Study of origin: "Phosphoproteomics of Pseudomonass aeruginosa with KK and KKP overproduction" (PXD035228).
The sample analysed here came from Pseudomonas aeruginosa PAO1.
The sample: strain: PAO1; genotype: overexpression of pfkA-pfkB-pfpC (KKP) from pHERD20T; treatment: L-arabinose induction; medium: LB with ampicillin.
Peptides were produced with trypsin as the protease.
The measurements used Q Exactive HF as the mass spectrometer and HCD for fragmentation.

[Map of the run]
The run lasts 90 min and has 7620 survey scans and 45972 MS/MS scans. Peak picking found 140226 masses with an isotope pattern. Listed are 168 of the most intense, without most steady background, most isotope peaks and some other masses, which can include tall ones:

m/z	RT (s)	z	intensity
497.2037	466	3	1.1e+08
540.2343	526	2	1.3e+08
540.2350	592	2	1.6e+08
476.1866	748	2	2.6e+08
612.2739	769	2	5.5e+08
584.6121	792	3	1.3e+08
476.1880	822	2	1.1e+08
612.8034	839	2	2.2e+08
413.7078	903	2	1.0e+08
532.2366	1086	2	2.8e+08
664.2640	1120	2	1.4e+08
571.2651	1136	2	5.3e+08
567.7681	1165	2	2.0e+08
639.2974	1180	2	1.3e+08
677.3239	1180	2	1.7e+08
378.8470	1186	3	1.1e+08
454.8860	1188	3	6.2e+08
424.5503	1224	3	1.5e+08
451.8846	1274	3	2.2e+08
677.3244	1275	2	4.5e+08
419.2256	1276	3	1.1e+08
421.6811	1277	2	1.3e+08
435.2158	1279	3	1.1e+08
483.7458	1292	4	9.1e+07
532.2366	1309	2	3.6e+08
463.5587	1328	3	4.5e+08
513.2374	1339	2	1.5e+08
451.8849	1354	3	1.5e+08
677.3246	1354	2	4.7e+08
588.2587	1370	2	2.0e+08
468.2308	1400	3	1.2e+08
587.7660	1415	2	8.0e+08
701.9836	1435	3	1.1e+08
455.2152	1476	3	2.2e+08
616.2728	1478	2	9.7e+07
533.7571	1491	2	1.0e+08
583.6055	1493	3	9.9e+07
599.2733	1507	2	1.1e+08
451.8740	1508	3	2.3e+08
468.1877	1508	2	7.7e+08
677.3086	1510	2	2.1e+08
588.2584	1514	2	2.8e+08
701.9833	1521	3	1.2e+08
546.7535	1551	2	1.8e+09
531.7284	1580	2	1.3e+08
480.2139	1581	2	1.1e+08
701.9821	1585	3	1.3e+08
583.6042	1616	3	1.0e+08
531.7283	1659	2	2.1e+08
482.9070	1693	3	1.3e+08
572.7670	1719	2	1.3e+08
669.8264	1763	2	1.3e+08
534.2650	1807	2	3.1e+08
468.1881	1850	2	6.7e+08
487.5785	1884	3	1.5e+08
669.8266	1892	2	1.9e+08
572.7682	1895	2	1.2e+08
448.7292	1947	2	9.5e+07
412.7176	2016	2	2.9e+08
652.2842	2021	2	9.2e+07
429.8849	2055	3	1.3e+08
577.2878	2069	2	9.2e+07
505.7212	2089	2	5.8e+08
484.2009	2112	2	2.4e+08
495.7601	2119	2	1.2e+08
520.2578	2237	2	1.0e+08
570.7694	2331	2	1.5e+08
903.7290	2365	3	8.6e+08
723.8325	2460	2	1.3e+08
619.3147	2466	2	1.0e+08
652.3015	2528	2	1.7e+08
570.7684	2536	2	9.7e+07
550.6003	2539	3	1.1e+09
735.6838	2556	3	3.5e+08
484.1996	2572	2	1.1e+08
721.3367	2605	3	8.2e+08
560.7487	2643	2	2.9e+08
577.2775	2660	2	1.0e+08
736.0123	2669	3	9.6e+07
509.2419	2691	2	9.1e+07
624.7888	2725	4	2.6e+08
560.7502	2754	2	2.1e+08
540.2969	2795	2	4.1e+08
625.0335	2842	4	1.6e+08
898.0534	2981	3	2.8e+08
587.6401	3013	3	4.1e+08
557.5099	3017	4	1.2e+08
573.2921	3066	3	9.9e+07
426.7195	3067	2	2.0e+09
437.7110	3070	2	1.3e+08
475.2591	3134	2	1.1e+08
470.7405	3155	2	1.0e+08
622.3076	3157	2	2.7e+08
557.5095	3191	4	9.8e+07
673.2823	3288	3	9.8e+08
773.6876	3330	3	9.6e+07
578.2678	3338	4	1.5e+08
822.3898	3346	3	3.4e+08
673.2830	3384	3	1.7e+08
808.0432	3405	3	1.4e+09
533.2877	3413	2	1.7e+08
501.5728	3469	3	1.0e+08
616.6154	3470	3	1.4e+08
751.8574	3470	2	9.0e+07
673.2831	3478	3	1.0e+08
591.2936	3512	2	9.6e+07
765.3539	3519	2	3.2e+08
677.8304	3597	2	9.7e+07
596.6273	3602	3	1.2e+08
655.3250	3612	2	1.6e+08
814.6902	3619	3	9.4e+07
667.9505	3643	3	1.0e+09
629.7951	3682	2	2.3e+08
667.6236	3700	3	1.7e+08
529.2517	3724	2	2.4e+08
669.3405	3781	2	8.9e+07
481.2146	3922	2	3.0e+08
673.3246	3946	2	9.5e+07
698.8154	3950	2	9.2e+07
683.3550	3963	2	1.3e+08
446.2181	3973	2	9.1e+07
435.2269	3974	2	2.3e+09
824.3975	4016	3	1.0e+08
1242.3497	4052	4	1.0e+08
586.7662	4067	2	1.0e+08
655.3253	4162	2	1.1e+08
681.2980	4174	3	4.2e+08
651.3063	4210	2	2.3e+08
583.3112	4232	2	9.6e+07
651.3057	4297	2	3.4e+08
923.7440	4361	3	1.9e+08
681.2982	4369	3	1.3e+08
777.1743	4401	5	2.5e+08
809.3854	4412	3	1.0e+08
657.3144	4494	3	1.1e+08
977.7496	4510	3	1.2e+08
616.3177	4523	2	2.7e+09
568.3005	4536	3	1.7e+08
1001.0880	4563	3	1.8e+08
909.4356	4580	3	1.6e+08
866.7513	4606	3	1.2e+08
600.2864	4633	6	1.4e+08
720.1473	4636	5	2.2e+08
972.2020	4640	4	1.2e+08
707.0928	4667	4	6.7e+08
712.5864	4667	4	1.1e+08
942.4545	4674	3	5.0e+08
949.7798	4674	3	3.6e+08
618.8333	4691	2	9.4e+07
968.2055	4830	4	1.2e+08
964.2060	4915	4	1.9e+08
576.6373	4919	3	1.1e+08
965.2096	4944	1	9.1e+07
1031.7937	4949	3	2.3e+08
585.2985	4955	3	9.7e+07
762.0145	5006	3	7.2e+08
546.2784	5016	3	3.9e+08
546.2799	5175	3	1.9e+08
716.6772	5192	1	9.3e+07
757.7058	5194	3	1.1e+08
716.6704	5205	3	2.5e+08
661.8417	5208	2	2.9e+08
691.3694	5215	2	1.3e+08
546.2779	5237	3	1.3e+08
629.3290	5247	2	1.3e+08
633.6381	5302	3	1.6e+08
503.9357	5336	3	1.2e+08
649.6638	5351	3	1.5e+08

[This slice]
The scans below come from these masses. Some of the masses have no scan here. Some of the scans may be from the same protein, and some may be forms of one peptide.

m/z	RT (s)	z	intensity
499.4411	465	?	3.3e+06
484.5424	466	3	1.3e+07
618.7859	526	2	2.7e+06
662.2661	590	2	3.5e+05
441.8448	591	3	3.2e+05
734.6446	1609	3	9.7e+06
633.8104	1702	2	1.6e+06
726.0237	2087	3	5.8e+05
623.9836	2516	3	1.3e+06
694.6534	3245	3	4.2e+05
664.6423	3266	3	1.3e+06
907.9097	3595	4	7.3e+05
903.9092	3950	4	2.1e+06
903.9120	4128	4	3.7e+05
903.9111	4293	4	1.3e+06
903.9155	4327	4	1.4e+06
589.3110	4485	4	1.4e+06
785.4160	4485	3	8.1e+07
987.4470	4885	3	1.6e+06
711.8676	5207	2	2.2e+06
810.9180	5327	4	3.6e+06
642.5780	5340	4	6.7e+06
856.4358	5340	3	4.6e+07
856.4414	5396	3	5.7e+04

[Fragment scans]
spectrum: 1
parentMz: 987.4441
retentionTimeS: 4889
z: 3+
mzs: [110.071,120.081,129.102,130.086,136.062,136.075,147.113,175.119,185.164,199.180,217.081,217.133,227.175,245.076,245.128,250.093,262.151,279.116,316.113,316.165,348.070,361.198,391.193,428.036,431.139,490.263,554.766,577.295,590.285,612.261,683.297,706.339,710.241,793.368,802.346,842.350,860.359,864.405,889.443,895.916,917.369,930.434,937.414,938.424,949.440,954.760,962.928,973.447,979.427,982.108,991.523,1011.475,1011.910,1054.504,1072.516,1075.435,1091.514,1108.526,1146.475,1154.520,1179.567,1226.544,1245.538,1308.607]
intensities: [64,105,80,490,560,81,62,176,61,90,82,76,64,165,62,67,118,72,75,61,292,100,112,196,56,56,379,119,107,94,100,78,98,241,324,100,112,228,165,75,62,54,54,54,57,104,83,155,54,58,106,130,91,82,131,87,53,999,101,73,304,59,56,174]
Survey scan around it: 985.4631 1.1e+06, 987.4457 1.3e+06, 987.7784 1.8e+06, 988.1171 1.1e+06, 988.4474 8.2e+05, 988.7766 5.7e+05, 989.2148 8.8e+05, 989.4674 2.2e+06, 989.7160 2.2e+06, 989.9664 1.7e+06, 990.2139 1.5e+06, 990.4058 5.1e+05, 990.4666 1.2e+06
Candidate sequences:
1. DEADQSTLLVAQAT[+79.9663]EEAPFASESVESR, 0.99
Peak annotations: 175.119 [y1], 262.151 [y2], 391.193 [y3], 490.263 [y4], 577.295 [y5], 706.339 [y6], 793.368 [y7], 864.405 [y8], 1011.475 [y9], 1108.526 [y10], 554.766 [y10++], 1179.567 [y11], 590.285 [y11++], 1308.607 [y12], 245.076 [b2], 316.113 [b3], 431.139 [b4], 860.359 [b8], 973.447 [b9], 1072.516 [b10], 895.916 [y17-H3PO4++], 842.350 [b8-H2O], 1054.504 [b10-H2O], 217.081 [a2], 199.180 [internal-LL-CO], 217.133 [internal-PF-CO], 227.175 [internal-LL], 245.128 [internal-PF], 316.165 [internal-APF], 120.081 [imm. F]

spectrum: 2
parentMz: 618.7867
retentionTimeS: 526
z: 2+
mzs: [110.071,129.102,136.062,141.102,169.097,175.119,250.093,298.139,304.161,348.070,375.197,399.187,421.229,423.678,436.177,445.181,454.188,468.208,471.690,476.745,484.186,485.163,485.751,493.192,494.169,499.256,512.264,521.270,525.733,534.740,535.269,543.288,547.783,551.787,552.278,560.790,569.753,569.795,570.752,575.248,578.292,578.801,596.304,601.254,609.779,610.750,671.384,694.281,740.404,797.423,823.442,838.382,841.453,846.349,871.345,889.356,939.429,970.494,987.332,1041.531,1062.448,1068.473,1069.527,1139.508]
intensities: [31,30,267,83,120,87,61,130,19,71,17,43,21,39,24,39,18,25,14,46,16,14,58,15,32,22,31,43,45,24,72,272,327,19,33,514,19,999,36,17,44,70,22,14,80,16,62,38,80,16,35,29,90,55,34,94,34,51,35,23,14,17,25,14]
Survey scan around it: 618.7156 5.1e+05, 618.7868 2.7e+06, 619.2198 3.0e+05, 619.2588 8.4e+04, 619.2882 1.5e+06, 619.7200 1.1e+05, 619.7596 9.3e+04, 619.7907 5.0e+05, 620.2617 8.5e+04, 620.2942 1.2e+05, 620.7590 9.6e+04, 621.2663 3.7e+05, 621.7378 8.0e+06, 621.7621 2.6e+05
Candidate sequences:
1. PAETS[+79.9663]KPAAER, 0.99
Peak annotations: 175.119 [y1], 304.161 [y2], 375.197 [y3], 543.288 [y5], 671.384 [y6], 838.382 [y7], 939.429 [y8], 1068.473 [y9], 534.740 [y9++], 1139.508 [y10], 169.097 [b2], 298.139 [b3], 399.187 [b4], 694.281 [b6], 1062.448 [b10], 740.404 [y7-H3PO4], 841.453 [y8-H3PO4], 421.229 [y8-H3PO4++], 970.494 [y9-H3PO4], 485.751 [y9-H3PO4++], 525.733 [y9-H2O++], 1041.531 [y10-H3PO4], 521.270 [y10-H3PO4++], 468.208 [b5-H3PO4], 596.304 [b6-H3PO4], 141.102 [a2], 569.795 [precursor-H3PO4++], 609.779 [precursor-H2O++]

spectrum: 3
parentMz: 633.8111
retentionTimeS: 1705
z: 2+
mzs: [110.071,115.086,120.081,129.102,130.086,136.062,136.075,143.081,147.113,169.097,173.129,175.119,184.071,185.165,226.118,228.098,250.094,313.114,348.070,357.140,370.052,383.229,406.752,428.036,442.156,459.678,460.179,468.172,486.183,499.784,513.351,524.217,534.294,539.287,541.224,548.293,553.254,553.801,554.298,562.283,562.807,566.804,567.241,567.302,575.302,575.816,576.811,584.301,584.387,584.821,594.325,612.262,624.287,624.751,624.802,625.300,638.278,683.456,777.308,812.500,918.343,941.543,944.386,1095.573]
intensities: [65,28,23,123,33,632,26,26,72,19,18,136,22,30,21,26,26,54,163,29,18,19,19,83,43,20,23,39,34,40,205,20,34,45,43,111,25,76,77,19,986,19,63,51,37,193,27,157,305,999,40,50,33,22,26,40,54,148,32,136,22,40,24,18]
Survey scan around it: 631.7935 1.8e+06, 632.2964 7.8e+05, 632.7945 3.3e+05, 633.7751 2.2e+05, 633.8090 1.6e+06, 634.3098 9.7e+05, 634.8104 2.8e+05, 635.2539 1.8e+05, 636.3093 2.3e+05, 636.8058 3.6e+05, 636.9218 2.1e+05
Candidate sequences:
1. TS[+79.9663]GEEVAPLKR, 0.80
2. T[+79.9663]SGEEVAPLKR, 0.20
Positional isomers that this scan does not fully resolve.
Peak annotations for the first candidate: 175.119 [y1], 513.351 [y4], 584.387 [y5], 683.456 [y6], 812.500 [y7], 406.752 [y7++], 941.543 [y8], 499.784 [y9++], 534.294 [y10-H3PO4++], 228.098 [b3-H3PO4], 357.140 [b4-H3PO4], 486.183 [b5-H3PO4], 584.821 [precursor-H3PO4++], 624.802 [precursor-H2O++], 625.300 [precursor-NH3++]

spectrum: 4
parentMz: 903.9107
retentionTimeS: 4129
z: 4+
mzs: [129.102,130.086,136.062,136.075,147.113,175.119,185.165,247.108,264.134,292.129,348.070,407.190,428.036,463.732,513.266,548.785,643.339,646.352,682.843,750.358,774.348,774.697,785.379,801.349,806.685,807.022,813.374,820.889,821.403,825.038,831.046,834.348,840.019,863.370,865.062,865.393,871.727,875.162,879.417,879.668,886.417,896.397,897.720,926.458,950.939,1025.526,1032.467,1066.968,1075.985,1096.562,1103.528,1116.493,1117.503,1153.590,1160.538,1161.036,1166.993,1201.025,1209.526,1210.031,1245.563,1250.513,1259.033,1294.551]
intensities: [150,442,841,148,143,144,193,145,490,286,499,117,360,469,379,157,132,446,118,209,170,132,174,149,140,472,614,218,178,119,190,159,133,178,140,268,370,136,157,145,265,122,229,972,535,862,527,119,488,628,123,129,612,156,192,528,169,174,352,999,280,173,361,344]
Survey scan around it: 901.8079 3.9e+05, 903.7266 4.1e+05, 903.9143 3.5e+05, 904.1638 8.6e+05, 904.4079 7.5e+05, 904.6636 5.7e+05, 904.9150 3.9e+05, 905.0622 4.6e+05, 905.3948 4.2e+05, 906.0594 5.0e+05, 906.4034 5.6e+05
Candidate sequences:
1. LRDDSPELVAGQT[+79.9663]SYEMATVEHEEAQPVSSTR, 0.80
2. LRDDSPELVAGQTS[+79.9663]YEMATVEHEEAQPVSSTR, 0.10
Positional isomers that this scan does not fully resolve.
Peak annotations for the first candidate: 175.119 [y1], 646.352 [y6], 1103.528 [y10], 785.379 [y14++], 820.889 [y15++], 886.417 [y16++], 950.939 [y17++], 1032.467 [y18++], 1075.985 [y19++], 1259.033 [y22++], 1294.551 [y23++], 863.370 [y23+++], 896.397 [y24+++], 813.374 [b7], 407.190 [b7++], 926.458 [b8], 463.732 [b8++], 1025.526 [b9], 513.266 [b9++], 1096.562 [b10], 548.785 [b10++], 1153.590 [b11], 1117.503 [y20-H3PO4++], 1250.513 [y22-NH3++], 1245.563 [y23-H3PO4++], 682.843 [b13-H3PO4++], 879.417 [precursor-H3PO4++++], 136.075 [imm. Y], 879.668 [precursor-H3PO4++++ isotope]

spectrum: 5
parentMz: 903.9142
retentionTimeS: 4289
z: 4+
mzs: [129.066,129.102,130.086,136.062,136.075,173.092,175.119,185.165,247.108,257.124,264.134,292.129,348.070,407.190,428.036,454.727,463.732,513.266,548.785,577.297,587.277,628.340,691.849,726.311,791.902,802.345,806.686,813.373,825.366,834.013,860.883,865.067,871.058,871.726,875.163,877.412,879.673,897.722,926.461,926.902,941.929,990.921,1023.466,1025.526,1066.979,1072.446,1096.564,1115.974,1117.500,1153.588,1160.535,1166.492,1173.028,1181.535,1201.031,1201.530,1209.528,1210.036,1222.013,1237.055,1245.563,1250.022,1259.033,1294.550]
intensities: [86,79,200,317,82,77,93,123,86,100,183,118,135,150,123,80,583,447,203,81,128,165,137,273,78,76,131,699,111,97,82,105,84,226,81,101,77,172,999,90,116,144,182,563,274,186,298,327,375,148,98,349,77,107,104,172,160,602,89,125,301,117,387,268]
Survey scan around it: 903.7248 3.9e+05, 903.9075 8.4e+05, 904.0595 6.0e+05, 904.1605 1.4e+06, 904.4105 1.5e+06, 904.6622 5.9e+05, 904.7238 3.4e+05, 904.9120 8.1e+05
Candidate sequences:
1. LRDDSPELVAGQTSYEMATVEHEEAQPVS[+79.9663]STR, 0.35
2. LRDDSPELVAGQTSYEMATVEHEEAQPVSS[+79.9663]TR, 0.30
3. LRDDSPELVAGQTSYEMATVEHEEAQPVSST[+79.9663]R, 0.25
Positional isomers that this scan does not fully resolve.
Peak annotations for the first candidate: 175.119 [y1], 726.311 [y6], 825.366 [y14++], 860.883 [y15++], 990.921 [y17++], 1072.446 [y18++], 1115.974 [y19++], 1166.492 [y20++], 1259.033 [y22++], 1294.550 [y23++], 587.277 [b5], 813.373 [b7], 407.190 [b7++], 926.461 [b8], 463.732 [b8++], 1025.526 [b9], 513.266 [b9++], 1096.564 [b10], 548.785 [b10++], 1153.588 [b11], 577.297 [b11++], 691.849 [b13++], 628.340 [y6-H3PO4], 877.412 [y16-H3PO4++], 941.929 [y17-H3PO4++], 1023.466 [y18-H3PO4++], 1066.979 [y19-H3PO4++], 1117.500 [y20-H3PO4++], 1181.535 [y21-H3PO4++], 1222.013 [y21-NH3++], 1210.036 [y22-H3PO4++], 1250.022 [y22-H2O++], 1245.563 [y23-H3PO4++], 454.727 [b8-H2O++], 129.066 [internal-AG], 173.092 [internal-AT], 257.124 [internal-AGQ], 136.075 [imm. Y]

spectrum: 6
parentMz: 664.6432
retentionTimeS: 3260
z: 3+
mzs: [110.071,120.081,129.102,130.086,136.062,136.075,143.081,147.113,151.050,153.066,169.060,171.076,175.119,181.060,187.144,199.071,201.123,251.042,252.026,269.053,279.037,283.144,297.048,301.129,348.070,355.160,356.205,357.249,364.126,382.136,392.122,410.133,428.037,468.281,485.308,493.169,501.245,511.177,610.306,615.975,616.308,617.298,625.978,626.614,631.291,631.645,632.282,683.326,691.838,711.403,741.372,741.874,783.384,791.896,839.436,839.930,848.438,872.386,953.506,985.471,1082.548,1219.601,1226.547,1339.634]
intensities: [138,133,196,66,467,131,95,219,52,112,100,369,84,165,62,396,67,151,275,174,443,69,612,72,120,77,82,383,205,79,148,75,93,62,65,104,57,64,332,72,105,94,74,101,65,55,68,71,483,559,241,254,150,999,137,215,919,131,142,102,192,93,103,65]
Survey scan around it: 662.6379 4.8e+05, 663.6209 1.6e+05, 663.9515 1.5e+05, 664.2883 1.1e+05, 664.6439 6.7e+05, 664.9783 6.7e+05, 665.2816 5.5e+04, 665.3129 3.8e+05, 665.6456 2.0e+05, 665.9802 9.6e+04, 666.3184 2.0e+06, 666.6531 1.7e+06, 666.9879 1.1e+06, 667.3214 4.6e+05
Candidate sequences:
1. [+42.0106]-S[+79.9663]SLTVYHENQPEQPLK, 0.75
2. [+42.0106]-SS[+79.9663]LTVYHENQPEQPLK, 0.20
Positional isomers that this scan does not fully resolve.
Peak annotations for the first candidate: 147.113 [y1], 357.249 [y3], 485.308 [y4], 711.403 [y6], 356.205 [y6++], 953.506 [y8], 1082.548 [y9], 1219.601 [y10], 610.306 [y10++], 691.838 [y11++], 741.372 [y12++], 791.896 [y13++], 848.438 [y14++], 297.048 [b2], 410.133 [b3], 511.177 [b4], 129.102 [y1-H2O], 130.086 [y1-NH3], 468.281 [y4-NH3], 683.326 [y11-NH3++], 783.384 [y13-NH3++], 839.436 [y14-H2O++], 839.930 [y14-NH3++], 199.071 [b2-H3PO4], 279.037 [b2-H2O], 392.122 [b3-H2O], 493.169 [b4-H2O], 269.053 [a2], 382.136 [a3], 201.123 [internal-SL], 301.129 [internal-YH], 355.160 [internal-QPE], 501.245 [internal-TVYH], 110.071 [imm. H], 136.075 [imm. Y], 741.874 [y12++ isotope]

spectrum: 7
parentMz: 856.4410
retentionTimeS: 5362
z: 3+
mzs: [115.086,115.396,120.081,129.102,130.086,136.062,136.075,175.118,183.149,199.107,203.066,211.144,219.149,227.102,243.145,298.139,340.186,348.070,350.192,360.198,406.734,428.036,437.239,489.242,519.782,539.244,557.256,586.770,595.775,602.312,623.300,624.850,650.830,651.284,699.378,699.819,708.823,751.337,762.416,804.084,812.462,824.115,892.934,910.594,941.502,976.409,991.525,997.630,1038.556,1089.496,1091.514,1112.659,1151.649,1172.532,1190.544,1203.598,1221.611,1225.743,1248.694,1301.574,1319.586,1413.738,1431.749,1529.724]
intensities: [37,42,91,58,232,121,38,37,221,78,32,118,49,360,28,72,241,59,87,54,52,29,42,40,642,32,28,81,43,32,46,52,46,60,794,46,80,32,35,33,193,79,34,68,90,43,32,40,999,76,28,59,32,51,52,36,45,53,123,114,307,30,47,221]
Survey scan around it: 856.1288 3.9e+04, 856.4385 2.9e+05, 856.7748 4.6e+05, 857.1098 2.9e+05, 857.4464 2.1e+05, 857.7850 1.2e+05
Candidate sequences:
1. DSLST[+79.9663]ALAHLTEPLPELPIEQGR, 0.45
2. DSLS[+79.9663]TALAHLTEPLPELPIEQGR, 0.40
Positional isomers that this scan does not fully resolve.
Peak annotations for the first candidate: 175.118 [y1], 360.198 [y3], 489.242 [y4], 699.378 [y6], 350.192 [y6++], 812.462 [y7], 406.734 [y7++], 941.502 [y8], 1038.556 [y9], 519.782 [y9++], 1151.649 [y10], 1248.694 [y11], 624.850 [y11++], 203.066 [b2], 976.409 [b9], 1089.496 [b10], 1190.544 [b11], 595.775 [b11++], 1319.586 [b12], 708.823 [b13++], 1529.724 [b14], 298.139 [b3-H2O], 557.256 [b6-H3PO4], 991.525 [b10-H3PO4], 1172.532 [b11-H2O], 586.770 [b11-H2O++], 1221.611 [b12-H3PO4], 1301.574 [b12-H2O], 699.819 [b13-H2O++], 1431.749 [b14-H3PO4], 183.149 [internal-PL-CO], 199.107 [internal-EP-CO], 211.144 [internal-PL], 227.102 [internal-EP], 340.186 [internal-EPL], 437.239 [internal-EPLP]

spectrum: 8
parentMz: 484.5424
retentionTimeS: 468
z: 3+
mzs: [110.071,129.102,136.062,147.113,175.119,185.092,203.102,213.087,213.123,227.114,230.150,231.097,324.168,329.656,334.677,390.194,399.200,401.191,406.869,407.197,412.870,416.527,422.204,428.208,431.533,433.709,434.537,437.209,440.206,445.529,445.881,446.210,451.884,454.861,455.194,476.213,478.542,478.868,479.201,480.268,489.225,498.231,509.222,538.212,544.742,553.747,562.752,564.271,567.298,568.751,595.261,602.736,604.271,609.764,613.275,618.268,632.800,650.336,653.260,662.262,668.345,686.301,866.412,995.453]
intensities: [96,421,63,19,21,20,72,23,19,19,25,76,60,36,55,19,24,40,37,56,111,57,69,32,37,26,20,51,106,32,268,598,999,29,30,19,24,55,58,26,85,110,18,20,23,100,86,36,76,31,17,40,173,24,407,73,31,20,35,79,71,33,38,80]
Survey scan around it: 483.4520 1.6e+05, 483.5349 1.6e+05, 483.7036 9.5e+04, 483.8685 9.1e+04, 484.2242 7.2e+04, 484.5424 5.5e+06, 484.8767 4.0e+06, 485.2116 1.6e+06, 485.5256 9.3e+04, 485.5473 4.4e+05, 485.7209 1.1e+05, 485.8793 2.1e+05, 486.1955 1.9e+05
Candidate sequences:
1. KTEES[+79.9663]ETSRPHA, 0.98
Peak annotations: 227.114 [y2], 324.168 [y3], 480.268 [y4], 567.298 [y5], 668.345 [y6], 334.677 [y6++], 399.200 [y7++], 662.262 [y11++], 230.150 [b2], 650.336 [y6-H2O], 390.194 [y7-H2O++], 866.412 [y8-H3PO4], 433.709 [y8-H3PO4++], 995.453 [y9-H3PO4], 498.231 [y9-H3PO4++], 538.212 [y9-H2O++], 562.752 [y10-H3PO4++], 602.736 [y10-H2O++], 613.275 [y11-H3PO4++], 653.260 [y11-H2O++], 213.123 [b2-NH3], 686.301 [b6-H3PO4], 564.271 [b10-H3PO4++], 632.800 [b11-H3PO4++], 451.884 [precursor-H3PO4+++], 478.542 [precursor-H2O+++], 478.868 [precursor-NH3+++], 203.102 [internal-TE-CO], 213.087 [internal-TE-H2O], 231.097 [internal-TE], 110.071 [imm. H], 479.201 [precursor-NH3+++ isotope]

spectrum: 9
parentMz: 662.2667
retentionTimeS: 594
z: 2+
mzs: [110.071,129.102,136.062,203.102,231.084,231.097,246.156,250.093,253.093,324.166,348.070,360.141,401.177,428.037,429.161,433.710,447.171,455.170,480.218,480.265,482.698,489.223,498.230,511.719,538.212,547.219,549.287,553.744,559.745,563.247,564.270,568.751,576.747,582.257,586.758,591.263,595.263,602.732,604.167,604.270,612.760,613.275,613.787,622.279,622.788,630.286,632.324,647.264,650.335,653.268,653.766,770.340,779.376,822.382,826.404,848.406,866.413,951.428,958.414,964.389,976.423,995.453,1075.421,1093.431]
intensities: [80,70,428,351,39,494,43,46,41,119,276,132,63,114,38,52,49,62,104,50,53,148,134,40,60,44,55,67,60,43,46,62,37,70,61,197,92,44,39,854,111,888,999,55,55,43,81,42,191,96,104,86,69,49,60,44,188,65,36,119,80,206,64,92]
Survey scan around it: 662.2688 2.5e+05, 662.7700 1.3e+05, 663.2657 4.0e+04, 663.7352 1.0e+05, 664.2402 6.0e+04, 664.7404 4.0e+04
Candidate sequences:
1. TEESETS[+79.9663]RPHA, 0.95
Peak annotations: 324.166 [y3], 480.265 [y4], 647.264 [y5], 964.389 [y8], 482.698 [y8++], 1093.431 [y9], 547.219 [y9++], 231.097 [b2], 360.141 [b3], 447.171 [b4], 549.287 [y5-H3PO4], 650.335 [y6-H3PO4], 779.376 [y7-H3PO4], 866.413 [y8-H3PO4], 433.710 [y8-H3PO4++], 995.453 [y9-H3PO4], 1075.421 [y9-H2O], 498.230 [y9-H3PO4++], 538.212 [y9-H2O++], 602.732 [y10-H2O++], 429.161 [b4-H2O], 568.751 [b10-H3PO4++], 203.102 [a2], 613.275 [precursor-H3PO4++], 110.071 [imm. H]

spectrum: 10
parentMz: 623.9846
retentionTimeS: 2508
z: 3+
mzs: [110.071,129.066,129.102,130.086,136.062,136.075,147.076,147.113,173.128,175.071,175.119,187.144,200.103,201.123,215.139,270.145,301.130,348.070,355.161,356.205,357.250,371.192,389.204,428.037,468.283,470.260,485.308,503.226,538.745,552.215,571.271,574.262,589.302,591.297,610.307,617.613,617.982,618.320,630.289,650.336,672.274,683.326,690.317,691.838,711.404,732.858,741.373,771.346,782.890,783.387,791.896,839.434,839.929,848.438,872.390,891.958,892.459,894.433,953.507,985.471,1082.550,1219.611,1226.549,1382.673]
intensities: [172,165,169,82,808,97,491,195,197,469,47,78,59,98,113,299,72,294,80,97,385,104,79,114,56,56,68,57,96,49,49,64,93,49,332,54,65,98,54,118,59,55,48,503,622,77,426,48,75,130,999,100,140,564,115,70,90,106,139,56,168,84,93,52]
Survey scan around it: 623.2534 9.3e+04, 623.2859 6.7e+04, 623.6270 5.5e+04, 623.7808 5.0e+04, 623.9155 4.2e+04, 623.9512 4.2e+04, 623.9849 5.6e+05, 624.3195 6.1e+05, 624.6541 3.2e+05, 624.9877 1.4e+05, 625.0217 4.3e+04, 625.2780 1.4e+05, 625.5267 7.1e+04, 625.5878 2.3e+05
Candidate sequences:
1. SSLTVYHENQPEQPLK, 0.99
Peak annotations: 147.113 [y1], 357.250 [y3], 485.308 [y4], 711.404 [y6], 356.205 [y6++], 953.507 [y8], 1082.550 [y9], 1219.611 [y10], 610.307 [y10++], 1382.673 [y11], 691.838 [y11++], 741.373 [y12++], 791.896 [y13++], 848.438 [y14++], 891.958 [y15++], 175.071 [b2], 389.204 [b4], 129.102 [y1-H2O], 130.086 [y1-NH3], 468.283 [y4-NH3], 683.326 [y11-NH3++], 732.858 [y12-NH3++], 782.890 [y13-H2O++], 783.387 [y13-NH3++], 839.434 [y14-H2O++], 839.929 [y14-NH3++], 270.145 [b3-H2O], 371.192 [b4-H2O], 470.260 [b5-H2O], 571.271 [b10-H2O++], 147.076 [a2], 617.982 [precursor-H2O+++], 173.128 [internal-SL-CO], 187.144 [internal-LT-CO], 201.123 [internal-SL], 215.139 [internal-LT], 301.130 [internal-YH], 355.161 [internal-QPE], 110.071 [imm. H], 136.075 [imm. Y], 618.320 [precursor-H2O+++ isotope], 892.459 [y15++ isotope]

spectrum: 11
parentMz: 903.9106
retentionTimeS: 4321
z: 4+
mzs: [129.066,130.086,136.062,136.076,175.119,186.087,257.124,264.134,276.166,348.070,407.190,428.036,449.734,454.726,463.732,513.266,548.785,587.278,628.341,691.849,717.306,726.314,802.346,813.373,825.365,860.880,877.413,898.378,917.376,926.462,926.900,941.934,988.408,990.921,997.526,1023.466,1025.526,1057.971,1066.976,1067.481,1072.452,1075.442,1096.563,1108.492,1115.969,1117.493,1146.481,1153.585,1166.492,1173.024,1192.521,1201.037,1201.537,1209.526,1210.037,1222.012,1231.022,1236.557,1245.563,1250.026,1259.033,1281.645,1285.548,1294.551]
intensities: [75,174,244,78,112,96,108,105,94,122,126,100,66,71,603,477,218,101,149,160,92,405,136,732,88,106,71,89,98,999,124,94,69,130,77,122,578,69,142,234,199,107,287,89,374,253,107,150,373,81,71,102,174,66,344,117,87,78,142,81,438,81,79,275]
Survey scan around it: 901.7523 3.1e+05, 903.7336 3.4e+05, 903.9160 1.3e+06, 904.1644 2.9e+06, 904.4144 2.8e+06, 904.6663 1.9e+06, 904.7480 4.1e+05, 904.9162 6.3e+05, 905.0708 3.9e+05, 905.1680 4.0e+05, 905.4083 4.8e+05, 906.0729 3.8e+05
Candidate sequences:
1. LRDDSPELVAGQTSYEMATVEHEEAQPVSS[+79.9663]TR, 0.50
2. LRDDSPELVAGQTSYEMATVEHEEAQPVS[+79.9663]STR, 0.40
3. LRDDSPELVAGQTSYEMATVEHEEAQPVSST[+79.9663]R, 0.05
Positional isomers that this scan does not fully resolve.
Peak annotations for the first candidate: 175.119 [y1], 276.166 [y2], 726.314 [y6], 825.365 [y14++], 860.880 [y15++], 990.921 [y17++], 1072.452 [y18++], 1115.969 [y19++], 1166.492 [y20++], 1259.033 [y22++], 1294.551 [y23++], 587.278 [b5], 813.373 [b7], 407.190 [b7++], 926.462 [b8], 463.732 [b8++], 1025.526 [b9], 513.266 [b9++], 1096.563 [b10], 548.785 [b10++], 1153.585 [b11], 1281.645 [b12], 691.849 [b13++], 628.341 [y6-H3PO4], 877.413 [y16-H3PO4++], 941.934 [y17-H3PO4++], 1023.466 [y18-H3PO4++], 1066.976 [y19-H3PO4++], 1222.012 [y21-NH3++], 1210.037 [y22-H3PO4++], 1250.026 [y22-H2O++], 1245.563 [y23-H3PO4++], 1285.548 [y23-H2O++], 454.726 [b8-H2O++], 997.526 [a9], 129.066 [internal-AG], 186.087 [internal-GQ], 257.124 [internal-AGQ], 136.076 [imm. Y], 1067.481 [y19-H3PO4++ isotope]

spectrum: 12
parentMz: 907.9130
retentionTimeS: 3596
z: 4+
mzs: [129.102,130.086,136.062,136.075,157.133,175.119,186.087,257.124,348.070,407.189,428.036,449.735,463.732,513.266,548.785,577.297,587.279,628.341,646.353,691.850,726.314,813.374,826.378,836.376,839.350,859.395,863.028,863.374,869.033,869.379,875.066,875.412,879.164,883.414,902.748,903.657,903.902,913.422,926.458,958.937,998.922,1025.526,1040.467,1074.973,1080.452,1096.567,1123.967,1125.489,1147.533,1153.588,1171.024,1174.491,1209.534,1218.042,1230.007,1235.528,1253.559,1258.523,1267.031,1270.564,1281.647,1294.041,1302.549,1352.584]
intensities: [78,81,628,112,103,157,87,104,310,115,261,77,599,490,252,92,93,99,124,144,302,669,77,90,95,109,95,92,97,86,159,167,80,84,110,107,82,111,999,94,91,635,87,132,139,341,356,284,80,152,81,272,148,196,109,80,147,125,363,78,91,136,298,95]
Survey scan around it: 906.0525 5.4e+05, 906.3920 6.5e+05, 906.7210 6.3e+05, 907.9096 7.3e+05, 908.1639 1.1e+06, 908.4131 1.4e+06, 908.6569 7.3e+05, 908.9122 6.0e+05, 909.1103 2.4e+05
Candidate sequences:
1. LRDDSPELVAGQTSYEM[+15.9949]ATVEHEEAQPVS[+79.9663]STR, 0.30
2. LRDDSPELVAGQTSYEM[+15.9949]ATVEHEEAQPVSS[+79.9663]TR, 0.25
3. LRDDSPELVAGQTSYEM[+15.9949]ATVEHEEAQPVSST[+79.9663]R, 0.20
4. LRDDSPELVAGQTSYEM[+15.9949]AT[+79.9663]VEHEEAQPVSSTR, 0.10
Positional isomers that this scan does not fully resolve.
Peak annotations for the first candidate: 175.119 [y1], 726.314 [y6], 998.922 [y17++], 1080.452 [y18++], 1123.967 [y19++], 1174.491 [y20++], 1267.031 [y22++], 1302.549 [y23++], 587.279 [b5], 813.374 [b7], 407.189 [b7++], 926.458 [b8], 463.732 [b8++], 1025.526 [b9], 513.266 [b9++], 1096.567 [b10], 548.785 [b10++], 1153.588 [b11], 577.297 [b11++], 1281.647 [b12], 691.850 [b13++], 628.341 [y6-H3PO4], 1074.973 [y19-H3PO4++], 1230.007 [y21-NH3++], 1218.042 [y22-H3PO4++], 1258.523 [y22-NH3++], 1253.559 [y23-H3PO4++], 1294.041 [y23-NH3++], 883.414 [precursor-H3PO4++++], 903.657 [precursor-NH3++++], 186.087 [internal-GQ], 257.124 [internal-AGQ], 136.075 [imm. Y], 903.902 [precursor-NH3++++ isotope]

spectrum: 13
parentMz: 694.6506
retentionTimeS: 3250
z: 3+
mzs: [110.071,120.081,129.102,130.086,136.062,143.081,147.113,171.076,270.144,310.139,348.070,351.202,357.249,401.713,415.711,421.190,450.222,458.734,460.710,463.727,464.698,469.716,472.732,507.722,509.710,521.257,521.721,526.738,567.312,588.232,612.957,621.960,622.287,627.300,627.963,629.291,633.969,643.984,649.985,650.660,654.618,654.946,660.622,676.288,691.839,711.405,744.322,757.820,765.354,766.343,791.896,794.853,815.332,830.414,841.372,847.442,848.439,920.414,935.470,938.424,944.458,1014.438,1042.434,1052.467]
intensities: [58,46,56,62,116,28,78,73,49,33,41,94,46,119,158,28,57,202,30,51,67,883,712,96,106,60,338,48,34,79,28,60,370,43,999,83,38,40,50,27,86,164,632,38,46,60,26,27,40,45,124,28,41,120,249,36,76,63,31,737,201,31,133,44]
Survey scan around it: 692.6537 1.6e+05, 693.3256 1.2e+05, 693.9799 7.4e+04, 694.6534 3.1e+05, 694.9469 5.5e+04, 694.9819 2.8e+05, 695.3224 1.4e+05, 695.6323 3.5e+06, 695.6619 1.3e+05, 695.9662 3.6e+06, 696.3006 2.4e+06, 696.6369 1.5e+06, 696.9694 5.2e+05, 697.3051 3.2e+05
Candidate sequences:
1. MS[+79.9663]SLTVYHENQPEQPLK via the M+1 peak, 0.35
2. MSS[+79.9663]LTVYHENQPEQPLK via the M+1 peak, 0.30
Positional isomers that this scan does not fully resolve.
Peak annotations for the first candidate: 147.113 [y1], 357.249 [y3], 711.405 [y6], 691.839 [y11++], 791.896 [y13++], 848.439 [y14++], 129.102 [y1-H2O], 130.086 [y1-NH3], 110.071 [imm. H]

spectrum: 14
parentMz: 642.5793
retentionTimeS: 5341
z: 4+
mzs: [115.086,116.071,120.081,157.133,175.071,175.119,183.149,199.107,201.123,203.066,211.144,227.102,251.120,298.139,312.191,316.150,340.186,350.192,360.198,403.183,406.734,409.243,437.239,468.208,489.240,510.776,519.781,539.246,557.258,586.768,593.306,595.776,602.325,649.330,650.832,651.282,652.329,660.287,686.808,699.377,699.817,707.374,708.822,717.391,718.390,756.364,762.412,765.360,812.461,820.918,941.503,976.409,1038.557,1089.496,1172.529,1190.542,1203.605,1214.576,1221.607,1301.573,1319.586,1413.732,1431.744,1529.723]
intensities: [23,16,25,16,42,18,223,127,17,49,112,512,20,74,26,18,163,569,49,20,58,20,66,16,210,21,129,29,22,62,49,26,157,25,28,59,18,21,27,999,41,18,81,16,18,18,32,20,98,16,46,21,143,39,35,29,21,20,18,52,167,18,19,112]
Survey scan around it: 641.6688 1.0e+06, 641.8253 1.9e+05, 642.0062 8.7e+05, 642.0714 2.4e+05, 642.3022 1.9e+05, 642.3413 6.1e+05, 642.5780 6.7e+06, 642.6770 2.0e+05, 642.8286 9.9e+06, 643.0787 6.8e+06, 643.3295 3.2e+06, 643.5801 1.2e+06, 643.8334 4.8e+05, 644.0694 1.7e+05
Candidate sequences:
1. DSLST[+79.9663]ALAHLTEPLPELPIEQGR, 0.90
2. DSLS[+79.9663]TALAHLTEPLPELPIEQGR, 0.05
Positional isomers that this scan does not fully resolve.
Peak annotations for the first candidate: 175.119 [y1], 360.198 [y3], 489.240 [y4], 602.325 [y5], 699.377 [y6], 350.192 [y6++], 812.461 [y7], 406.734 [y7++], 941.503 [y8], 1038.557 [y9], 519.781 [y9++], 203.066 [b2], 316.150 [b3], 403.183 [b4], 976.409 [b9], 1089.496 [b10], 1190.542 [b11], 595.776 [b11++], 1319.586 [b12], 708.822 [b13++], 1529.723 [b14], 765.360 [b14++], 510.776 [y9-H2O++], 298.139 [b3-H2O], 557.258 [b6-H3PO4], 1172.529 [b11-H2O], 586.768 [b11-H2O++], 1221.607 [b12-H3PO4], 1301.573 [b12-H2O], 699.817 [b13-H2O++], 1431.744 [b14-H3PO4], 756.364 [b14-H2O++], 175.071 [a2], 183.149 [internal-PL-CO], 199.107 [internal-EP-CO], 201.123 [internal-SL], 211.144 [internal-PL], 227.102 [internal-EP], 340.186 [internal-EPL], 437.239 [internal-EPLP]

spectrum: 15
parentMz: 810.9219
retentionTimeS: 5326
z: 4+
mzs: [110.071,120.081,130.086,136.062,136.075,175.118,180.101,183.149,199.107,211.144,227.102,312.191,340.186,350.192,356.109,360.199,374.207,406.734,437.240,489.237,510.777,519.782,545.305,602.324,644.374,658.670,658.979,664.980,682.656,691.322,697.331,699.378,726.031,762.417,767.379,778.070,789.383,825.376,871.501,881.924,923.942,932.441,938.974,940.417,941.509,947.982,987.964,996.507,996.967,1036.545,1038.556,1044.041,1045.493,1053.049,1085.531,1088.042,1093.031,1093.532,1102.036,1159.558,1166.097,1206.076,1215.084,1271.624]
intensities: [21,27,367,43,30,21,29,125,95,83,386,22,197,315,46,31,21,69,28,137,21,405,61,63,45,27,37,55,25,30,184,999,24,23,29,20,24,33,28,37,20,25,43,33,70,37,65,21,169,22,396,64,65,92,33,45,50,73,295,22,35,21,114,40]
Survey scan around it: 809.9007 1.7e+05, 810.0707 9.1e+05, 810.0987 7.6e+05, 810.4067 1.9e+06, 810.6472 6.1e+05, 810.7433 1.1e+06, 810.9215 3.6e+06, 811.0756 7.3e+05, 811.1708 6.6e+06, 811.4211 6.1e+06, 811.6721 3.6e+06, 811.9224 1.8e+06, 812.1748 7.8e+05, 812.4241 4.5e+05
Relative to scan 14, this peptide measures about 673.37 Da heavier. Shared peaks include that scan's y3, y5, y6, y6++, y7++, y8, y9 and y9++. Shifted by that mass, divided by the ion's charge: scan 14's b11++ to 932.441 (b17++ here), b13++ to 1045.493 (b19++ here), b14++ to 1102.036 (b20++ here).
Candidate sequences:
1. LPYN[+0.9840]GKDS[+79.9663]LSTALAHLTEPLPELPIEQGR, 0.90
Peak annotations: 175.118 [y1], 360.199 [y3], 602.324 [y5], 699.378 [y6], 350.192 [y6++], 406.734 [y7++], 941.509 [y8], 1038.556 [y9], 519.782 [y9++], 762.417 [y21+++], 211.144 [b2], 374.207 [b3], 489.237 [b4], 789.383 [b7], 825.376 [b15++], 881.924 [b16++], 932.441 [b17++], 996.967 [b18++], 664.980 [b18+++], 1045.493 [b19++], 697.331 [b19+++], 1102.036 [b20++], 767.379 [b21+++], 1215.084 [b22++], 1271.624 [b23++], 510.777 [y9-H2O++], 1159.558 [b11-H3PO4], 947.982 [b18-H3PO4++], 987.964 [b18-H2O++], 996.507 [b19-H3PO4++], 1053.049 [b20-H3PO4++], 1093.031 [b20-H2O++], 1093.532 [b20-NH3++], 1166.097 [b22-H3PO4++], 1206.076 [b22-H2O++], 183.149 [a2], 199.107 [internal-EP-CO], 227.102 [internal-EP], 340.186 [internal-EPL], 437.240 [internal-EPLP], 110.071 [imm. H], 136.075 [imm. Y]

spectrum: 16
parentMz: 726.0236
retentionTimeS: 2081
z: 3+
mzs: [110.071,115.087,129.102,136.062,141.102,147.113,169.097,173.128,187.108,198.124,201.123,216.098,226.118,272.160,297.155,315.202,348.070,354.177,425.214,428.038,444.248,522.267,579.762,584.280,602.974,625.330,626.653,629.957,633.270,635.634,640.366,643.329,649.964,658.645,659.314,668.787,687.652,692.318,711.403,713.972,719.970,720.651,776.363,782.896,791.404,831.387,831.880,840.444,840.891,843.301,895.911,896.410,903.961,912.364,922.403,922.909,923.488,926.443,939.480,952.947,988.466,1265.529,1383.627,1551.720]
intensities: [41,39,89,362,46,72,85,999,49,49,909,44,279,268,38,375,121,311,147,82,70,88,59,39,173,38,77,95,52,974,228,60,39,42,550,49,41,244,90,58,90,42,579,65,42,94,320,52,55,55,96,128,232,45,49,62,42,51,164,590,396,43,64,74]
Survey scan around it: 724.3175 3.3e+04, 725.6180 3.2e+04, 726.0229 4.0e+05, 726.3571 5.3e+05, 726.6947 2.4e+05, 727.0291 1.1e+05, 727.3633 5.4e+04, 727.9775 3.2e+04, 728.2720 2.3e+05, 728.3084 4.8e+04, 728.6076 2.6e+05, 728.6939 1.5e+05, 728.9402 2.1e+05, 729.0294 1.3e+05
Candidate sequences:
1. TVAPQQPAPQHT[+79.9663]EAPVEPAK, 0.99
Peak annotations: 147.113 [y1], 315.202 [y3], 444.248 [y4], 640.366 [y6], 711.403 [y7], 840.444 [y8], 579.762 [y10++], 1383.627 [y12], 692.318 [y12++], 1551.720 [y14], 776.363 [y14++], 952.947 [y17++], 635.634 [y17+++], 988.466 [y18++], 659.314 [y18+++], 201.123 [b2], 272.160 [b3], 625.330 [b6], 129.102 [y1-H2O], 923.488 [y9-H3PO4], 643.329 [y12-H3PO4++], 791.404 [y15-H3PO4++], 831.387 [y15-H2O++], 831.880 [y15-NH3++], 895.911 [y16-NH3++], 903.961 [y17-H3PO4++], 939.480 [y18-H3PO4++], 922.909 [b17-NH3++], 173.128 [a2], 141.102 [internal-AP-CO], 169.097 [internal-AP], 198.124 [internal-PQ-CO], 226.118 [internal-PQ], 297.155 [internal-APQ], 354.177 [internal-PQQ], 425.214 [internal-APQQ], 522.267 [internal-PQQPA], 110.071 [imm. H], 896.410 [y16-NH3++ isotope]

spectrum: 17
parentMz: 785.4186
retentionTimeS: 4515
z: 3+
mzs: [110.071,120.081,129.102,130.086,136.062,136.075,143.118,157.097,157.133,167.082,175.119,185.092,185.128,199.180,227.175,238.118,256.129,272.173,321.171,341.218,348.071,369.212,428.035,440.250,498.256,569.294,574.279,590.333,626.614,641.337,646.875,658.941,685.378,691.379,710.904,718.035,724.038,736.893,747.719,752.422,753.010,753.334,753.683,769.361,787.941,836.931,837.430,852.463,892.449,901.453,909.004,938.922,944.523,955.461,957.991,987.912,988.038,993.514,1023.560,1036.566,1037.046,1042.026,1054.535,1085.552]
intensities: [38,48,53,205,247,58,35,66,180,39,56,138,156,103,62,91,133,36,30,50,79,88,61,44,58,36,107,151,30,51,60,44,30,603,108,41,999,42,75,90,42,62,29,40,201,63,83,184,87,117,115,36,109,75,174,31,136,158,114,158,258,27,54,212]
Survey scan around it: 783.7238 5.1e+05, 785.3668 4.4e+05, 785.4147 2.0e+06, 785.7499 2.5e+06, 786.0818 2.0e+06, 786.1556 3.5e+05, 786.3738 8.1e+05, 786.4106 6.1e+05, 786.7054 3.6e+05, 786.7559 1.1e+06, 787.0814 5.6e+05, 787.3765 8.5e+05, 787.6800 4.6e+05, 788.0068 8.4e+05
Candidate sequences:
1. LAPSALEAT[+79.9663]QIRPLATPQGSPR, 0.99
Peak annotations: 175.119 [y1], 272.173 [y2], 641.337 [y6], 321.171 [y6++], 1023.560 [y10], 590.333 [y11++], 646.875 [y12++], 710.904 [y13++], 836.931 [y15++], 901.453 [y16++], 957.991 [y17++], 993.514 [y18++], 1085.552 [y20++], 724.038 [y20+++], 747.719 [y21+++], 185.128 [b2], 369.212 [b4], 440.250 [b5], 1042.026 [b20++], 752.422 [y14-H3PO4++], 787.941 [y15-H3PO4++], 852.463 [y16-H3PO4++], 892.449 [y16-H2O++], 909.004 [y17-H3PO4++], 944.523 [y18-H3PO4++], 988.038 [y19-H3PO4++], 1036.566 [y20-H3PO4++], 157.133 [a2], 341.218 [a4], 157.097 [internal-PS-CO], 167.082 [internal-PS-H2O], 185.092 [internal-PS], 238.118 [internal-APS-H2O], 256.129 [internal-APS], 498.256 [internal-PSALE], 569.294 [internal-PSALEA], 837.430 [y15++ isotope]

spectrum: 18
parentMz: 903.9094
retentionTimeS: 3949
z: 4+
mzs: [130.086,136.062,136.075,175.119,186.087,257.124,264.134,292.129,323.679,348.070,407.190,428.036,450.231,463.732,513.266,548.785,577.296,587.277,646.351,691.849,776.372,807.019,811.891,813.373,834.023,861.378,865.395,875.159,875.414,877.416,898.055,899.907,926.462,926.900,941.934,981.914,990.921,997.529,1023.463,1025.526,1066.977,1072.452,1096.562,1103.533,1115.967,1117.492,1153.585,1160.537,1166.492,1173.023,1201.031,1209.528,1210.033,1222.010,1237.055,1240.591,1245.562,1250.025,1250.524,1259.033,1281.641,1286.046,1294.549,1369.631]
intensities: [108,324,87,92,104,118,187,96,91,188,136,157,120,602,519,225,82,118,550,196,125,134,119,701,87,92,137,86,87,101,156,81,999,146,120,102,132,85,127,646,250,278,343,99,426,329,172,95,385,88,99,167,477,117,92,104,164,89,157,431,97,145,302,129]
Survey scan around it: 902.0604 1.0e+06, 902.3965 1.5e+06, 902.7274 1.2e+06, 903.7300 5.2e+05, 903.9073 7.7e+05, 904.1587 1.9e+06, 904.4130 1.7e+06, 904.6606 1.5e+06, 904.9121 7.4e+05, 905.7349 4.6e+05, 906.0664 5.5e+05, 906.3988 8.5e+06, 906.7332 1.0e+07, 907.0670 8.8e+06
Candidate sequences:
1. LRDDSPELVAGQTSYEMAT[+79.9663]VEHEEAQPVSSTR, 0.99
Peak annotations: 175.119 [y1], 450.231 [y4], 646.351 [y6], 323.679 [y6++], 1103.533 [y10], 1240.591 [y11], 1369.631 [y12], 990.921 [y17++], 1072.452 [y18++], 1115.967 [y19++], 1166.492 [y20++], 1259.033 [y22++], 1294.549 [y23++], 587.277 [b5], 813.373 [b7], 407.190 [b7++], 926.462 [b8], 463.732 [b8++], 1025.526 [b9], 513.266 [b9++], 1096.562 [b10], 548.785 [b10++], 1153.585 [b11], 577.296 [b11++], 1281.641 [b12], 691.849 [b13++], 776.372 [y14-H3PO4++], 811.891 [y15-H3PO4++], 877.416 [y16-H3PO4++], 941.934 [y17-H3PO4++], 981.914 [y17-H2O++], 1023.463 [y18-H3PO4++], 1066.977 [y19-H3PO4++], 1222.010 [y21-NH3++], 1210.033 [y22-H3PO4++], 1250.025 [y22-H2O++], 1250.524 [y22-NH3++], 1245.562 [y23-H3PO4++], 1286.046 [y23-NH3++], 997.529 [a9], 186.087 [internal-GQ], 257.124 [internal-AGQ], 136.075 [imm. Y]

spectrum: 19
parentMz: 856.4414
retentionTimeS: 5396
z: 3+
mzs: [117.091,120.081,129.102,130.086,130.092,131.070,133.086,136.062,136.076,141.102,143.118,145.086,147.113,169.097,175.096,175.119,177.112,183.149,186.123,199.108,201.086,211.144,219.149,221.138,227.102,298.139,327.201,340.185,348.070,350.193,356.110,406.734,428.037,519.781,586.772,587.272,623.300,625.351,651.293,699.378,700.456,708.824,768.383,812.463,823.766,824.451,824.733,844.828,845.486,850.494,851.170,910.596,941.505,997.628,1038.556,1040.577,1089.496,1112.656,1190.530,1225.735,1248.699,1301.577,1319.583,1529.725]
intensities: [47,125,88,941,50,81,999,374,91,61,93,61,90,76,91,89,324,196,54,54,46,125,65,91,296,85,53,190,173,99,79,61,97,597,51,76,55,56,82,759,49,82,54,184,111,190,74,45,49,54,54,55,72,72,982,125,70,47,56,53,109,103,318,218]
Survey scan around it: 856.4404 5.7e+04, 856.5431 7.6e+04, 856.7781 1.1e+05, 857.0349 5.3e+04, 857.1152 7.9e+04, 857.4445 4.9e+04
Candidate sequences:
1. DSLS[+79.9663]TALAHLTEPLPELPIEQGR, 0.35
2. DSLST[+79.9663]ALAHLTEPLPELPIEQGR, 0.30
3. DS[+79.9663]LSTALAHLTEPLPELPIEQGR, 0.20
Positional isomers that this scan does not fully resolve.
Peak annotations for the first candidate: 175.119 [y1], 699.378 [y6], 350.193 [y6++], 812.463 [y7], 406.734 [y7++], 941.505 [y8], 1038.556 [y9], 519.781 [y9++], 1248.699 [y11], 1089.496 [b10], 1319.583 [b12], 708.824 [b13++], 1529.725 [b14], 298.139 [b3-H2O], 586.772 [b11-H2O++], 1301.577 [b12-H2O], 651.293 [b12-H2O++], 823.766 [precursor-H3PO4+++], 340.185 [internal-EPL]

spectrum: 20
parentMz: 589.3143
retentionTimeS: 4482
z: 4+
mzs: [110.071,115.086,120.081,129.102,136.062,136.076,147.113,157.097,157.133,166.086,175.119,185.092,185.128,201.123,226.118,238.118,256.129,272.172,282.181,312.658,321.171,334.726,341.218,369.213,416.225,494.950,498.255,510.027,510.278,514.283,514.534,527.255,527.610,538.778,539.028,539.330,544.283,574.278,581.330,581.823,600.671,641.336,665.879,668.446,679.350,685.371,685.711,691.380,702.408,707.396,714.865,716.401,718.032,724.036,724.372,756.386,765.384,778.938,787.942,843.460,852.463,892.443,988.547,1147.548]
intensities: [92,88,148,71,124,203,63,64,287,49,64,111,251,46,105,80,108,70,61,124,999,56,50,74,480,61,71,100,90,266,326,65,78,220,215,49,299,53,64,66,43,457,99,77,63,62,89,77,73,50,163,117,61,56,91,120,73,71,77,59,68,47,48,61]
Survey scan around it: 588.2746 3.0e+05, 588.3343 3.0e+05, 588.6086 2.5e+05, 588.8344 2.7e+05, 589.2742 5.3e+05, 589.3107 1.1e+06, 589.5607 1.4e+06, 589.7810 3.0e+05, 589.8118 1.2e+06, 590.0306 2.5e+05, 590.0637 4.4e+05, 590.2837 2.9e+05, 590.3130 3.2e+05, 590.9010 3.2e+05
The same neutral mass as scan 17, at another charge. A modification may sit on another residue here, which would move the fragments between the two sites. Recurring here: scan 17's b2, b4, y1, y2, y6, y6++ and y20+++.
Candidate sequences:
1. LAPSALEATQIRPLAT[+79.9663]PQGSPR, 0.90
2. LAPSALEAT[+79.9663]QIRPLATPQGSPR, 0.10
Positional isomers that this scan does not fully resolve.
Peak annotations for the first candidate: 175.119 [y1], 272.172 [y2], 416.225 [y4], 544.283 [y5], 641.336 [y6], 321.171 [y6++], 724.036 [y20+++], 185.128 [b2], 282.181 [b3], 369.213 [b4], 527.255 [y5-NH3], 312.658 [y6-NH3++], 724.372 [y7-H3PO4], 581.330 [y11-H3PO4++], 787.942 [y15-H3PO4++], 852.463 [y16-H3PO4++], 892.443 [y16-H2O++], 665.879 [b13-H2O++], 157.133 [a2], 341.218 [a4], 157.097 [internal-PS-CO], 185.092 [internal-PS], 226.118 [internal-PQ], 238.118 [internal-APS-H2O], 256.129 [internal-APS], 498.255 [internal-PSALE]

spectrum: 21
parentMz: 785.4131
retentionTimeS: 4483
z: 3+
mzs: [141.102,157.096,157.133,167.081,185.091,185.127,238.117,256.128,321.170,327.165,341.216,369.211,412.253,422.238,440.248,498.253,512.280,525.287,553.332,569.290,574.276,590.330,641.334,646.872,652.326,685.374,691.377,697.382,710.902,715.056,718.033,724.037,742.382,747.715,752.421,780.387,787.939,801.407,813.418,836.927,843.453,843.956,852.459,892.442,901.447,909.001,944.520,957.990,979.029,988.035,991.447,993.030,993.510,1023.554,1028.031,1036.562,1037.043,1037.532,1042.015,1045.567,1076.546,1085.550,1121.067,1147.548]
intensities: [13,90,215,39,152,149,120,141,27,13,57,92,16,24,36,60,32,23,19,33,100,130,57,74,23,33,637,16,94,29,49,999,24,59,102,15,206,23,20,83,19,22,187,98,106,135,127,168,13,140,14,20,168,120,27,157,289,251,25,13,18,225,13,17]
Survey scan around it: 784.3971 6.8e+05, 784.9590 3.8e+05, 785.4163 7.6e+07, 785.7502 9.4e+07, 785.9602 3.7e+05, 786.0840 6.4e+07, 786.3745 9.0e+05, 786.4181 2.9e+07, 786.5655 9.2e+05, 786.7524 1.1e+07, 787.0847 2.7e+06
The same neutral mass as scan 20, in a different charge state and at about the same time. A modification may sit on another residue here, which would move the fragments between the two sites. Shared peaks include scan 20's b2, b4, y6, y6++ and y20+++.
Candidate sequences:
1. LAPSALEAT[+79.9663]QIRPLATPQGSPR, 0.99
Peak annotations: 641.334 [y6], 321.170 [y6++], 742.382 [y7], 813.418 [y8], 1023.554 [y10], 512.280 [y10++], 590.330 [y11++], 646.872 [y12++], 710.902 [y13++], 801.407 [y14++], 836.927 [y15++], 901.447 [y16++], 957.990 [y17++], 993.510 [y18++], 1085.550 [y20++], 724.037 [y20+++], 1121.067 [y21++], 747.715 [y21+++], 185.127 [b2], 369.211 [b4], 440.248 [b5], 553.332 [b6], 752.421 [y14-H3PO4++], 787.939 [y15-H3PO4++], 852.459 [y16-H3PO4++], 892.442 [y16-H2O++], 909.001 [y17-H3PO4++], 944.520 [y18-H3PO4++], 988.035 [y19-H3PO4++], 1036.562 [y20-H3PO4++], 1076.546 [y20-H2O++], 422.238 [b5-H2O], 157.133 [a2], 341.216 [a4], 412.253 [a5], 157.096 [internal-PS-CO], 167.081 [internal-PS-H2O], 185.091 [internal-PS], 238.117 [internal-APS-H2O], 256.128 [internal-APS], 327.165 [internal-TPQ], 498.253 [internal-PSALE], 569.290 [internal-PSALEA]

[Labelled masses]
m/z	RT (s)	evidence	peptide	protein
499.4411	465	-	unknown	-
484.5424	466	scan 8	KTEES[+79.9663]ETSRPHA	rne
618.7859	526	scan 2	PAETS[+79.9663]KPAAER	rne
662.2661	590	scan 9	TEESETS[+79.9663]RPHA	rne
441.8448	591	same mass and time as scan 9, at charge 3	TEESETS[+79.9663]RPHA	rne
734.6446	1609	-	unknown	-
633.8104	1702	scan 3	TS[+79.9663]GEEVAPLKR (site uncertain)	sdhA
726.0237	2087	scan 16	TVAPQQPAPQHT[+79.9663]EAPVEPAK	rne
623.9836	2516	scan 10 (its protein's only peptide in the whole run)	SSLTVYHENQPEQPLK	mtnD (rests on one peptide)
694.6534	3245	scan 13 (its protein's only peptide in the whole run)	MS[+79.9663]SLTVYHENQPEQPLK via the M+1 peak (only a guess)	mtnD, if the peptide is right (rests on one peptide)
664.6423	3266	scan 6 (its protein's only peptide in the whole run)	[+42.0106]-S[+79.9663]SLTVYHENQPEQPLK (site uncertain)	mtnD (rests on one peptide)
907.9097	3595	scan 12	LRDDSPELVAGQTSYEM[+15.9949]ATVEHEEAQPVS[+79.9663]STR (only a guess)	rne, if the peptide is right
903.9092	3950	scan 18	LRDDSPELVAGQTSYEMAT[+79.9663]VEHEEAQPVSSTR	rne
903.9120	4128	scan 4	LRDDSPELVAGQT[+79.9663]SYEMATVEHEEAQPVSSTR (site uncertain)	rne
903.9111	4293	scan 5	LRDDSPELVAGQTSYEMATVEHEEAQPVS[+79.9663]STR (site uncertain)	rne
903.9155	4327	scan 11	LRDDSPELVAGQTSYEMATVEHEEAQPVSS[+79.9663]TR (site uncertain)	rne
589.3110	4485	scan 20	LAPSALEATQIRPLAT[+79.9663]PQGSPR (site uncertain)	ppkA
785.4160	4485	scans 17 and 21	LAPSALEAT[+79.9663]QIRPLATPQGSPR	ppkA
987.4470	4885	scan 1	DEADQSTLLVAQAT[+79.9663]EEAPFASESVESR	rne
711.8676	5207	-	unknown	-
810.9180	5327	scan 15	LPYN[+0.9840]GKDS[+79.9663]LSTALAHLTEPLPELPIEQGR	ppkA
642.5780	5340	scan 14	DSLST[+79.9663]ALAHLTEPLPELPIEQGR (site uncertain)	ppkA
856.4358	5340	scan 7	DSLST[+79.9663]ALAHLTEPLPELPIEQGR (site uncertain)	ppkA
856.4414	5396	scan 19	DSLS[+79.9663]TALAHLTEPLPELPIEQGR (site uncertain)	ppkA

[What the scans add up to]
- Scans 1, 2, 4, 5, 8, 9, 11, 16 and 18: 6 peptides of Ribonuclease E (rne, Q9HZM8). These scans cover residues 485-516, 527-546, 575-585, 873-899 and 1046-1057 of its 1057 residues. Scan 12 may belong here too.
- Scans 7, 14, 15, 17, 19, 20 and 21: 3 peptides of non-specific serine/threonine protein kinase (ppkA, Q9I758). These scans cover residues 204-232 and 262-283 of its 1032 residues.